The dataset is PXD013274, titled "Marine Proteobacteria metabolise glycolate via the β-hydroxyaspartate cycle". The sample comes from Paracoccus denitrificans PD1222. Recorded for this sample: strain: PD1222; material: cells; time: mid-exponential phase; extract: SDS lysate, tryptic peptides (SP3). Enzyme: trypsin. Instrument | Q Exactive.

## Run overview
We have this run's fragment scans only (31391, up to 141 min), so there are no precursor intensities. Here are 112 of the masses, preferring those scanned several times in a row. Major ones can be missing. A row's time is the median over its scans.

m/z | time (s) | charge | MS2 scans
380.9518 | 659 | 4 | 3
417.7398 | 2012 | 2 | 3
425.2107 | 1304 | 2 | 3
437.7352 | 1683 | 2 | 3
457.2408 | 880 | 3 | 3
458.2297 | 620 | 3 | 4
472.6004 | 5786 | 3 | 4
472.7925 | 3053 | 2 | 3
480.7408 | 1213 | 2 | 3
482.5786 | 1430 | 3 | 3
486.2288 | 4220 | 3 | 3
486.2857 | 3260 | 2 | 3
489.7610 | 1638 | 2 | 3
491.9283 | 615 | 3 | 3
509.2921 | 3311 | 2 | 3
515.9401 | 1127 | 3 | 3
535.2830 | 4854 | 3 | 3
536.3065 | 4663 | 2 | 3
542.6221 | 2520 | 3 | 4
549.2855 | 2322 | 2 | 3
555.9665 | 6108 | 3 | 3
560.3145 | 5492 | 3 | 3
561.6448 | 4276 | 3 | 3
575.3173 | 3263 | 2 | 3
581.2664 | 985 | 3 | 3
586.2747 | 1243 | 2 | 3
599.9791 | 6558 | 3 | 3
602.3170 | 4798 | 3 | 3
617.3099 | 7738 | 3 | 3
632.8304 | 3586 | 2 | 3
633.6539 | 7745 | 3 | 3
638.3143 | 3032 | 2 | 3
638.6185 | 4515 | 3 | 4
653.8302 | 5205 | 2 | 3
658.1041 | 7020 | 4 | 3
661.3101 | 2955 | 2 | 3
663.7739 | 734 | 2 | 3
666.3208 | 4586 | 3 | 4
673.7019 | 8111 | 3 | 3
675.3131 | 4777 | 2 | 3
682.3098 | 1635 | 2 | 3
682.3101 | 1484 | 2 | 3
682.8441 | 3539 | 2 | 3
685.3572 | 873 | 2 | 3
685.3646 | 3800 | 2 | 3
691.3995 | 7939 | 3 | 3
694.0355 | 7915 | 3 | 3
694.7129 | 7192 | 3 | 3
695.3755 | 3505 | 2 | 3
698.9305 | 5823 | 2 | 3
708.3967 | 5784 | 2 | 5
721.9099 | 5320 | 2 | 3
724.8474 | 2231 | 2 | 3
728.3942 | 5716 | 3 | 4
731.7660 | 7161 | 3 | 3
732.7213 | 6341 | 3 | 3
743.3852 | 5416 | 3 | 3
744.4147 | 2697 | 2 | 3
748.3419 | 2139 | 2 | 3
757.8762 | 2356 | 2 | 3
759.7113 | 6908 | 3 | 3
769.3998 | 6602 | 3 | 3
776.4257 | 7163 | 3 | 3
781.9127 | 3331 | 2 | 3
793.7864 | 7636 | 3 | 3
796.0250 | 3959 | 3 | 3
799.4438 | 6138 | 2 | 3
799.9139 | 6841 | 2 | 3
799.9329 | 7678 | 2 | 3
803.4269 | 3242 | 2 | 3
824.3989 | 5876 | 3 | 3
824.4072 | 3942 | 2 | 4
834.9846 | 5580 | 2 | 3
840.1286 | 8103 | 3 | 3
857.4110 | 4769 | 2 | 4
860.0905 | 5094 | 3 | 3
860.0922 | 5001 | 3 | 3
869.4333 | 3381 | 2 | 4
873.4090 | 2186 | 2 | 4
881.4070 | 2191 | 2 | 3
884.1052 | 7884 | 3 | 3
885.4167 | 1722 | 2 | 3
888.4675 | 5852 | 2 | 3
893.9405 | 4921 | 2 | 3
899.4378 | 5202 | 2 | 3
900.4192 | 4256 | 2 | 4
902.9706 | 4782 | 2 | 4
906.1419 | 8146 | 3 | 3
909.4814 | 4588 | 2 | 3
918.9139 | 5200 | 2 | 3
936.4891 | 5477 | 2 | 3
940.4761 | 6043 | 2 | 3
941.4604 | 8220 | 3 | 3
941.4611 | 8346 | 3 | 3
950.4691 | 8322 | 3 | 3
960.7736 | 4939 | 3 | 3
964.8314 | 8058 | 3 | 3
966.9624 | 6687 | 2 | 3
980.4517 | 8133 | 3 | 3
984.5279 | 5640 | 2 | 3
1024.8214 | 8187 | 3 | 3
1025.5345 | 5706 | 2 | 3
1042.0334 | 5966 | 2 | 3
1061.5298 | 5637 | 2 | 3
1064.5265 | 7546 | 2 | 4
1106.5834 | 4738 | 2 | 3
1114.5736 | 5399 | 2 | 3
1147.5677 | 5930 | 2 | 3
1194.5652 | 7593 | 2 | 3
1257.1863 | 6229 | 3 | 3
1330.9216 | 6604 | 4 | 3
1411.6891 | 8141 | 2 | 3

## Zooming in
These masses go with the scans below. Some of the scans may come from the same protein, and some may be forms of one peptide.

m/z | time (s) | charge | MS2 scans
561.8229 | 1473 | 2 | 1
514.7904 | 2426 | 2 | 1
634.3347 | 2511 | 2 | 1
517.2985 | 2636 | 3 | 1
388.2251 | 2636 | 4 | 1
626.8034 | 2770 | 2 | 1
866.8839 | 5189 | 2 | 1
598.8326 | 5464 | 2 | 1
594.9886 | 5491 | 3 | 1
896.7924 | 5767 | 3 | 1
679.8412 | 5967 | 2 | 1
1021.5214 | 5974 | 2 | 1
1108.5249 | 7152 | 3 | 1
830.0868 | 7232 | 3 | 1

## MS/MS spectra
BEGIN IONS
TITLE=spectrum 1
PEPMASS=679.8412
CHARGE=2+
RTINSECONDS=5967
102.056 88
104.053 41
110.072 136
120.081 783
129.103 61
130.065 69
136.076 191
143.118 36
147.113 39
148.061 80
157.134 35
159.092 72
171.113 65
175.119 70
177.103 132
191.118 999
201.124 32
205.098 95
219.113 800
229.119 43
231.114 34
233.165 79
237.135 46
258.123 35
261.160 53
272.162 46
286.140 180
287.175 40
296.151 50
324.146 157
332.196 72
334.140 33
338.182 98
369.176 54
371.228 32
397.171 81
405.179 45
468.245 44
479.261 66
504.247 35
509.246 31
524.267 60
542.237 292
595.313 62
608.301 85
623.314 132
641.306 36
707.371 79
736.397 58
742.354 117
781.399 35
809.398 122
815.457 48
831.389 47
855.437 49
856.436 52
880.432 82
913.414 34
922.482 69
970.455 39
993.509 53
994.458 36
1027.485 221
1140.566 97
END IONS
Annotated peaks:
148.061  y1+
405.179  y3+
542.237  y4+
641.306  y5+
742.354  y6+
855.437  y7+
1027.485  y9+
219.113  b2+
332.196  b3+
504.247  b5+
191.118  a2+
143.118  internal LG-CO
171.113  internal LG
201.124  internal TV
229.119  internal DI
233.165  internal FL-CO
237.135  internal VH
258.123  internal WA
261.160  internal FL
286.140  internal LGD
296.151  internal HW-CO
324.146  internal HW
338.182  internal TVH
102.056  immonium E
110.072  immonium H
120.081  immonium F
159.092  immonium W
856.436  y7+ iso1
Top hit: AFLGDITVHWAE, probability 99%
Source protein: 6-phosphogluconolactonase (pgl, A1B3E9)

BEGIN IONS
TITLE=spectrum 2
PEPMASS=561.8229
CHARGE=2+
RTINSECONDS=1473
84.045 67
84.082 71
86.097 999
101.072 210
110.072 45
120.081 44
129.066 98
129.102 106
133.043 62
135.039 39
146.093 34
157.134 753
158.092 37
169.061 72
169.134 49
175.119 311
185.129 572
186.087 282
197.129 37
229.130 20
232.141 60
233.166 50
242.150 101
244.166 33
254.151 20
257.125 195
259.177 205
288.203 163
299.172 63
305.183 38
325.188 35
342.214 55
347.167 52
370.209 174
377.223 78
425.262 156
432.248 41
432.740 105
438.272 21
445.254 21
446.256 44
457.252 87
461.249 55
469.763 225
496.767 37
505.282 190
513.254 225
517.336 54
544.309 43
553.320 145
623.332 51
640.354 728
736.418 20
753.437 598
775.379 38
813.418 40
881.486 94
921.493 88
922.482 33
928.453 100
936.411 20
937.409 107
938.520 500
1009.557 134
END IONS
Annotated peaks:
175.119  y1+
288.203  y2+
425.262  y3+
553.320  y4+
640.354  y5+
753.437  y6+
377.223  y6++
938.520  y8+
469.763  y8++
1009.557  y9+
505.282  y9++
185.129  b2+
242.150  b3+
370.209  b4+
158.092  y1-NH3+
623.332  y5-NH3+
736.418  y6-NH3+
432.248  y7-H2O++
432.740  y7-NH3++
921.493  y8-NH3+
461.249  y8-NH3++
496.767  y9-NH3++
157.134  a2+
342.214  a4+
129.066  internal AG
186.087  internal GQ
257.125  internal AGQ
299.172  internal GQL
84.045  immonium Q-NH3
86.097  immonium L/I
101.072  immonium Q
110.072  immonium H
Top hit: LAGQLSQHLR, probability 99%
Source protein: 6-phosphogluconolactonase (pgl, A1B3E9)

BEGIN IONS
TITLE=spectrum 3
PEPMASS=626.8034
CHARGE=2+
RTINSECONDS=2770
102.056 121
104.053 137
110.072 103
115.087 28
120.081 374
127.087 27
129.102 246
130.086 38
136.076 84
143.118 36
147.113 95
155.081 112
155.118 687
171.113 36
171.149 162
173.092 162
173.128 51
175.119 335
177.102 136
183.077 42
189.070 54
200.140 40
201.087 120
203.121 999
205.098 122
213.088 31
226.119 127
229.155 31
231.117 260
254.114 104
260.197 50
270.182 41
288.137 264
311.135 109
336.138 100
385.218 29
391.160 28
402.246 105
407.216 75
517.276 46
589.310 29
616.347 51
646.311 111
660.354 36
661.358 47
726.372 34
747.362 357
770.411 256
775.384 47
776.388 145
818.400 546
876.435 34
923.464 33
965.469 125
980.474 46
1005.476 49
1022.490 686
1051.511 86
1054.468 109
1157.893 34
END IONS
Annotated peaks:
175.119  y1+
402.246  y3+
517.276  y4+
646.311  y5+
747.362  y6+
818.400  y7+
965.469  y8+
1022.490  y9+
231.117  b2+
288.137  b3+
385.218  y3-NH3+
203.121  a2+
155.081  internal AT-H2O
173.092  internal AT
177.102  internal GF-CO
189.070  internal MG
205.098  internal GF
336.138  internal MGF
102.056  immonium E
104.053  immonium M
120.081  immonium F
Top hit: VMGFATEDQVR, probability 99%
Source protein: ADP/GDP-polyphosphate phosphotransferase (Pden_3709, A1B8D2)

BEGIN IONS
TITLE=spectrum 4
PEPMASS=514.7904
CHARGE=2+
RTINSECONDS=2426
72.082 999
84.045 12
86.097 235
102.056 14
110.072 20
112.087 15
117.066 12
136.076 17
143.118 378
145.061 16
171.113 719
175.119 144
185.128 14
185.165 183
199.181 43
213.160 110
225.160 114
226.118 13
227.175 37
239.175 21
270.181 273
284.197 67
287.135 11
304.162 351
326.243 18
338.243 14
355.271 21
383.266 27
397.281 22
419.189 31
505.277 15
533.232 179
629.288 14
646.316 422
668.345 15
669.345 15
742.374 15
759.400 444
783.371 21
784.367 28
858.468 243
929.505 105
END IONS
Annotated peaks:
175.119  y1+
304.162  y2+
419.189  y3+
533.232  y4+
646.316  y5+
759.400  y6+
858.468  y7+
929.505  y8+
171.113  b2+
270.181  b3+
383.266  b4+
287.135  y2-NH3+
629.288  y5-NH3+
742.374  y6-NH3+
143.118  a2+
355.271  a4+
185.165  internal VL-CO
199.181  internal LL-CO
213.160  internal VL
227.175  internal LL
284.197  internal AVL
326.243  internal VLL
397.281  internal AVLL
72.082  immonium V
84.045  immonium E-H2O
86.097  immonium L/I
102.056  immonium E
112.087  immonium R-NH3
Top hit: VAVLLNDER, probability 99%
Source protein: 6-phosphogluconolactonase (pgl, A1B3E9)

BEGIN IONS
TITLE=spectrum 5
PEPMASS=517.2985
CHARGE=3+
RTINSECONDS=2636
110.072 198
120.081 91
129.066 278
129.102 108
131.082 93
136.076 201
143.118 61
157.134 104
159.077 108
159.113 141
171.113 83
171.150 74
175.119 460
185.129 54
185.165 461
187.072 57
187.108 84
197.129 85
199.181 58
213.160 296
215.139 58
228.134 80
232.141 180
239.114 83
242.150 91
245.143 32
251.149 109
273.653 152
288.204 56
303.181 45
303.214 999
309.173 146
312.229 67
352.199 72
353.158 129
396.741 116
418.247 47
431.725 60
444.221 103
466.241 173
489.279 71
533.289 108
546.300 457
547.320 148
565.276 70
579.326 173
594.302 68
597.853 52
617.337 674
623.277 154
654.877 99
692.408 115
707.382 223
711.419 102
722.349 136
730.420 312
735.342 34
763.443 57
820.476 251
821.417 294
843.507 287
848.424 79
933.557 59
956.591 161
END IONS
Annotated peaks:
175.119  y1+
303.214  y2+
418.247  y3+
489.279  y4+
245.143  y4++
546.300  y5+
273.653  y5++
617.337  y6+
309.173  y6++
730.420  y7+
843.507  y8+
956.591  y9+
597.853  y11++
654.877  y12++
711.419  y13++
129.066  b2+
242.150  b3+
594.302  b6+
707.382  b7+
820.476  b8+
933.557  b9+
157.134  internal AI-CO
159.077  internal AD-CO
185.129  internal AI
187.072  internal AD
228.134  internal IN
239.114  internal TH
251.149  internal HL
352.199  internal THL
353.158  internal NTH
466.241  internal INTH
110.072  immonium H
Top hit: GAINTHLLIAGADKR, probability 99%
Source protein: 6-phosphogluconolactonase (pgl, A1B3E9)

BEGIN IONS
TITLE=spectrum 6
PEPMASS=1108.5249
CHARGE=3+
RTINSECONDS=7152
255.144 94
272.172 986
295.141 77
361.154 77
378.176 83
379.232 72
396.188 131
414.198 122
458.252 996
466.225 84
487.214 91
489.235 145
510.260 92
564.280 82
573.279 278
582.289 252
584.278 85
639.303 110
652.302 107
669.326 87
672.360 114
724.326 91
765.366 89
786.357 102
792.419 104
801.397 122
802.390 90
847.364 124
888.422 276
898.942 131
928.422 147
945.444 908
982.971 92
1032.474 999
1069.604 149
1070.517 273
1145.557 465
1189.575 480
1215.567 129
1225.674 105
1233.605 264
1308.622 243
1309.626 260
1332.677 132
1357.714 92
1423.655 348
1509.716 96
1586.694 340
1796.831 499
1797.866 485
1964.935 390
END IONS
Annotated peaks:
272.172  y2+
458.252  y3+
573.279  y4+
672.360  y5+
801.397  y6+
888.422  y7+
945.444  y8+
1032.474  y9+
1145.557  y10+
1308.622  y11+
1423.655  y12+
1586.694  y13+
1796.831  y15+
898.942  y15++
1964.935  y17+
982.971  y17++
1189.575  y22++
487.214  b5+
847.364  b8+
255.144  y2-NH3+
564.280  y10-H2O++
669.326  b7-H2O+
928.422  b9-H2O+
1509.716  b16-H2O+
361.154  internal SLC[+57.0215]
379.232  internal PAPL
414.198  internal PGGTT
489.235  internal PLYD
652.302  internal PLYDY
1309.626  y11+ iso1
Top hit: VNDSASLC[+57.0215]VPGGTTPAPLYDYLSGSEVDWPR, probability 99%
Source protein: 6-phosphogluconolactonase (pgl, A1B3E9)

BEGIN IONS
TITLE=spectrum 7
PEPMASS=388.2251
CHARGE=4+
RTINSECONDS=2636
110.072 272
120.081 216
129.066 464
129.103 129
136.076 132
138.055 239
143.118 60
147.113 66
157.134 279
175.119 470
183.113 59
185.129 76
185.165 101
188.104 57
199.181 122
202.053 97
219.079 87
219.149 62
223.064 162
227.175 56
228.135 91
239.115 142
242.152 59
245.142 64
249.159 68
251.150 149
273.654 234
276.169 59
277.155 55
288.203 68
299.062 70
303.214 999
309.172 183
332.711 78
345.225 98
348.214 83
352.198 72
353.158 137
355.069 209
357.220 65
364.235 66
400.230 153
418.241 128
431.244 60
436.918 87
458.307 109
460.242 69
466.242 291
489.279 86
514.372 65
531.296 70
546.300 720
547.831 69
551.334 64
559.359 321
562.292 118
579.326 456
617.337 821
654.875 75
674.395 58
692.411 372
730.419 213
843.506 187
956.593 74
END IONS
The same neutral mass as scan 5, at another charge and at about the same time. The peaks in common include that scan's y5+, y5++, y6+, y6++, y7+, y8+, y9+ and y12++.
Annotated peaks:
175.119  y1+
303.214  y2+
418.241  y3+
489.279  y4+
245.142  y4++
546.300  y5+
273.654  y5++
617.337  y6+
309.172  y6++
730.419  y7+
843.506  y8+
956.593  y9+
654.875  y12++
436.918  y12+++
129.066  b2+
242.152  b3+
400.230  y3-H2O+
157.134  internal AI-CO
185.129  internal AI
199.181  internal LL-CO
227.175  internal LL
228.135  internal IN
239.115  internal TH
251.150  internal HL
352.198  internal THL
353.158  internal NTH
364.235  internal HLL
466.242  internal INTH
110.072  immonium H
Top hit: GAINTHLLIAGADKR, probability 99%
Source protein: 6-phosphogluconolactonase (pgl, A1B3E9)

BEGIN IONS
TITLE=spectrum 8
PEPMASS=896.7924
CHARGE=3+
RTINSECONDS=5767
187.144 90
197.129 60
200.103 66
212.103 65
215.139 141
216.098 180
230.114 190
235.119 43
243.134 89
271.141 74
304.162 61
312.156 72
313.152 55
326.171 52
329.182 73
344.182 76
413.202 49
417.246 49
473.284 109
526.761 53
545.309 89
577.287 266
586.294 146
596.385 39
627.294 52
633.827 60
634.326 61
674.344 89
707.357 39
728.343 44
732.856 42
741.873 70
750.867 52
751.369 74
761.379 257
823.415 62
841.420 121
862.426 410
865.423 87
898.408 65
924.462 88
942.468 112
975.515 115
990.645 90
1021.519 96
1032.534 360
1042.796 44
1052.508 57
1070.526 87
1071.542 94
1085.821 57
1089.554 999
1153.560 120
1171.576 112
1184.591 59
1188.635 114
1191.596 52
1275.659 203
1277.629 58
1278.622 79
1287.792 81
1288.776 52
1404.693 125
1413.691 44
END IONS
Annotated peaks:
304.162  y2+
417.246  y3+
545.309  y4+
674.344  y5+
761.379  y6+
862.426  y7+
975.515  y8+
1032.534  y9+
1089.554  y10+
1188.635  y11+
1275.659  y12+
1404.693  y13+
924.462  y17++
230.114  b2+
627.294  b5+
728.343  b6+
841.420  b7+
942.468  b8+
1070.526  b9+
1171.576  b10+
586.294  b10++
1413.691  b12+
707.357  b12++
750.867  b13++
1071.542  y10-H2O+
865.423  y16-NH3++
212.103  b2-H2O+
823.415  b7-H2O+
1052.508  b9-H2O+
526.761  b9-H2O++
1153.560  b10-H2O+
577.287  b10-H2O++
633.827  b11-H2O++
634.326  b11-NH3++
741.873  b13-H2O++
1184.591  b22-NH3++
187.144  internal TL-CO
197.129  internal TL-H2O
215.139  internal TL
235.119  internal PH
243.134  internal LE
326.171  internal TLE-H2O
329.182  internal GGLT
344.182  internal TLE
751.369  b13++ iso1
Top hit: TQPHYTLTQTLESVGGLTSEQLER, probability 90%
Source protein: Chaperone modulatory protein CbpM (Pden_0508, A1AZC6)

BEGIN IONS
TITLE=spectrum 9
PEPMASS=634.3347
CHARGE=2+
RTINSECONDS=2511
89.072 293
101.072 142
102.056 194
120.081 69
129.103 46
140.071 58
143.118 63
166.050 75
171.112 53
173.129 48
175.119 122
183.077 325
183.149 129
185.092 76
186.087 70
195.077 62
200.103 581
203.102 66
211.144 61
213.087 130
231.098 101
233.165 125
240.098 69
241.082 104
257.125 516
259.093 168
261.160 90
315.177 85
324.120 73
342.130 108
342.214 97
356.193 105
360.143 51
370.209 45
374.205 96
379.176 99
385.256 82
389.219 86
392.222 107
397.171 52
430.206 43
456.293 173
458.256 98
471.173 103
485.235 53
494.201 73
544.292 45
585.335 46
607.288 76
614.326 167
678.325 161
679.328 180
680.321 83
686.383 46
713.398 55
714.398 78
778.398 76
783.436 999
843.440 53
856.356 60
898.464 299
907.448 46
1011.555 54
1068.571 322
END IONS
Annotated peaks:
175.119  y1+
385.256  y3+
456.293  y4+
585.335  y5+
686.383  y6+
783.436  y7+
392.222  y7++
898.464  y8+
1011.555  y9+
1068.571  y10+
200.103  b2+
257.125  b3+
370.209  b4+
485.235  b5+
183.077  b2-NH3+
240.098  b3-NH3+
342.214  a4+
143.118  internal GL-CO
171.112  internal GL
183.149  internal PI-CO
185.092  internal DP-CO
186.087  internal QG
211.144  internal PI
213.087  internal DP
101.072  immonium Q
102.056  immonium E
Top hit: AQGLDPTEAPIR, probability 99%
Source protein: 6-phosphogluconolactonase (pgl, A1B3E9)
Probably mixed in: ETEEVALDGM[+15.9949]R [z=2] - b2+ 231.098, b3+ 360.143, y3+ 379.176, y4+ 494.201, y5+ 607.288, y6+ 678.325

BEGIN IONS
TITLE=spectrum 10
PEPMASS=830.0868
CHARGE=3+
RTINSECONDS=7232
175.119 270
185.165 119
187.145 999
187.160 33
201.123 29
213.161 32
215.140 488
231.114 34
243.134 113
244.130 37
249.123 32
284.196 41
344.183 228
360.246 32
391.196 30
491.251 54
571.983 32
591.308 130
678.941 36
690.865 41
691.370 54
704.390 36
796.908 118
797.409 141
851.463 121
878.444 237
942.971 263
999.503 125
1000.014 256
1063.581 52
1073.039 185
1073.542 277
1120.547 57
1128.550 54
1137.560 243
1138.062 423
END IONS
Annotated peaks:
175.119  y1+
391.196  y3+
591.308  y5+
704.390  y6+
851.463  y7+
690.865  y11++
796.908  y13++
878.444  y14++
942.971  y15++
999.503  y16++
1073.039  y17++
1137.560  y18++
215.140  b2+
344.183  b3+
491.251  b4+
244.130  y4-NH3++
1128.550  y18-H2O++
187.145  a2+
201.123  internal LS
243.134  internal LE
691.370  y11++ iso1
797.409  y13++ iso1
1073.542  y17++ iso1
1138.062  y18++ iso1
Top hit: TLEFIEYPDREMLFLSLTDR, probability 99%
Source protein: 6-phosphogluconolactonase (pgl, A1B3E9)

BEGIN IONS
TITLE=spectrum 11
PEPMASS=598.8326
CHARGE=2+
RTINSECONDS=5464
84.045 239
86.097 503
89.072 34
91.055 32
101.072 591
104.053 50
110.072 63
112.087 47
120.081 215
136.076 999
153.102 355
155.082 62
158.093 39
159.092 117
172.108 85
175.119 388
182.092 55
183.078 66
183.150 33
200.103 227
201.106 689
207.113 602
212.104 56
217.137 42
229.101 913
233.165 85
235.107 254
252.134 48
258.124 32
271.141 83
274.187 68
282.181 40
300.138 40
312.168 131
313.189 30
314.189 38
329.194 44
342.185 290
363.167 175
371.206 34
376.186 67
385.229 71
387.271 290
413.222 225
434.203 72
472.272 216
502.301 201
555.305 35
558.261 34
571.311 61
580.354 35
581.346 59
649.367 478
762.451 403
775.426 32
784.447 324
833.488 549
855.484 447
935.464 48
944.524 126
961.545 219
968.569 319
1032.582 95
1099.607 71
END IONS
Annotated peaks:
175.119  y1+
274.187  y2+
387.271  y3+
502.301  y4+
649.367  y5+
762.451  y6+
833.488  y7+
961.545  y8+
1032.582  y9+
235.107  b2+
363.167  b3+
434.203  b4+
158.093  y1-NH3+
944.524  y8-NH3+
472.272  y8-H2O++
207.113  a2+
172.108  internal AQ-CO
200.103  internal AQ
271.141  internal AQA
313.189  internal QAL
376.186  internal LFD
84.045  immonium Q-NH3
86.097  immonium L/I
101.072  immonium Q
112.087  immonium R-NH3
120.081  immonium F
136.076  immonium Y
Top hit: YAQALFDLVR isolated at M+1, probability 90%
Source protein: ATP synthase subunit delta (atpH, A1B8N7)

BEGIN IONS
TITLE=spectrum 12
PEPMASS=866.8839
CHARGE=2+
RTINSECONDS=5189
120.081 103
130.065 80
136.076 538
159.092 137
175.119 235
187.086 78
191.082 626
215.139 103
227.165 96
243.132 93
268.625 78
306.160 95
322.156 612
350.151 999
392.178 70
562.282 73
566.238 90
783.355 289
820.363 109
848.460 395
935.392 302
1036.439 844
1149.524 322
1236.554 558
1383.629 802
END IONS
Annotated peaks:
175.119  y1+
306.160  y2+
562.282  y4+
820.363  y6+
935.392  y7+
1036.439  y8+
1149.524  y9+
1236.554  y10+
1383.629  y11+
350.151  b2+
566.238  b4-H2O+
322.156  a2+
215.139  internal IT
120.081  immonium F
136.076  immonium Y
159.092  immonium W
Top hit: YWFSITDEEQQMR, probability 99%
Source protein: ADP/GDP-polyphosphate phosphotransferase (Pden_3709, A1B8D2)

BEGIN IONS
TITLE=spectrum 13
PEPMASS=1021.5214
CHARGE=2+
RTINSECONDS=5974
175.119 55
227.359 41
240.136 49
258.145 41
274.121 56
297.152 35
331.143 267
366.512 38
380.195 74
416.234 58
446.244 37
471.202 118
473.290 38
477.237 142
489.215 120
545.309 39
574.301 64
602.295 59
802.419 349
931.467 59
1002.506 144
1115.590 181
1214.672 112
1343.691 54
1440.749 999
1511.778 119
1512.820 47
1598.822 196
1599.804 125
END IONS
Annotated peaks:
175.119  y1+
802.419  y7+
931.467  y8+
1002.506  y9+
1115.590  y10+
1214.672  y11+
1343.691  y12+
1440.749  y13+
1511.778  y14+
1598.822  y15+
274.121  b2+
331.143  b3+
602.295  b6+
574.301  a6+
240.136  internal GLS-H2O
258.145  internal GLS
Top hit: LC[+57.0215]GLSAPEVLAEPATWTAR, probability 99%
Source protein: HTH DNA binding domain-containing protein (Pden_2911, A1B651)

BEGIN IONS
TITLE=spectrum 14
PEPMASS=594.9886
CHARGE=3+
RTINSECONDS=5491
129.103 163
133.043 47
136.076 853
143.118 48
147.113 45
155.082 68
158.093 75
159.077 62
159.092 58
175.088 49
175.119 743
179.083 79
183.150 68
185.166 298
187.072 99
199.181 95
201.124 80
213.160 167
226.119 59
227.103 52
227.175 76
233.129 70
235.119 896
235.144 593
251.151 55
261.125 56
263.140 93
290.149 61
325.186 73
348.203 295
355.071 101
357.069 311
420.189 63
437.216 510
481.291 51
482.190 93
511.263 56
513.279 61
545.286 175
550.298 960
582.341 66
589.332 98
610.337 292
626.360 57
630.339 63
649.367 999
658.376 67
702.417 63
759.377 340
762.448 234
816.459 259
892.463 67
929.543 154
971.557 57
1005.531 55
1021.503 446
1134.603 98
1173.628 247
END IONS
Annotated peaks:
175.119  y1+
290.149  y2+
437.216  y3+
550.298  y4+
649.367  y5+
325.186  y5++
762.448  y6+
1005.531  y9+
1173.628  y11+
263.140  b2+
610.337  b5+
892.463  b9+
1021.503  b10+
511.263  b10++
1134.603  b11+
158.093  y1-NH3+
420.189  y3-NH3+
235.144  a2+
582.341  a5+
159.077  internal GE-CO
185.166  internal IV-CO
187.072  internal GE
213.160  internal IV
226.119  internal PAG
235.119  internal PH
251.151  internal HL
348.203  internal PHL
136.076  immonium Y
Top hit: YVPHLPAGGEIVLFDR, probability 99%
Source protein: ADP/GDP-polyphosphate phosphotransferase (Pden_3709, A1B8D2)

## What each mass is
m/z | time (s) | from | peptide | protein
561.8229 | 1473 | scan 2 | LAGQLSQHLR | pgl
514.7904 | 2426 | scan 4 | VAVLLNDER | pgl
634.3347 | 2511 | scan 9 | AQGLDPTEAPIR | pgl
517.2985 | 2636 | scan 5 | GAINTHLLIAGADKR | pgl
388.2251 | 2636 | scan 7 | GAINTHLLIAGADKR | pgl
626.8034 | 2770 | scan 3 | VMGFATEDQVR | ADP/GDP-polyphosphate phosphotransferase (A1B8D2)
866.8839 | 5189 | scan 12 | YWFSITDEEQQMR | ADP/GDP-polyphosphate phosphotransferase (A1B8D2)
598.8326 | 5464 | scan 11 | YAQALFDLVR isolated at M+1 | atpH
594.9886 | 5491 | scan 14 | YVPHLPAGGEIVLFDR | ADP/GDP-polyphosphate phosphotransferase (A1B8D2)
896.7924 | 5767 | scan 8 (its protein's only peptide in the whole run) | TQPHYTLTQTLESVGGLTSEQLER | Chaperone modulatory protein CbpM (A1AZC6) (rests on one peptide)
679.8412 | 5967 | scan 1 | AFLGDITVHWAE | pgl
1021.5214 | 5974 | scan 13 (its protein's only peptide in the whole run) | LC[+57.0215]GLSAPEVLAEPATWTAR | HTH DNA binding domain-containing protein (A1B651) (rests on one peptide)
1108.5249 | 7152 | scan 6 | VNDSASLC[+57.0215]VPGGTTPAPLYDYLSGSEVDWPR | pgl
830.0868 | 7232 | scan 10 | TLEFIEYPDREMLFLSLTDR | pgl

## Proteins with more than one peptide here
- Scans 1, 2, 4, 5, 6, 7, 9 and 10: 7 peptides of 6-phosphogluconolactonase (pgl, A1B3E9). These scans cover residues 2-71, 181-195 and 201-224 of its 224 residues.
- Scans 3, 12 and 14: 3 peptides of ADP/GDP-polyphosphate phosphotransferase (Pden_3709, A1B8D2). These scans cover residues 126-141, 152-162 and 185-197 of its 302 residues.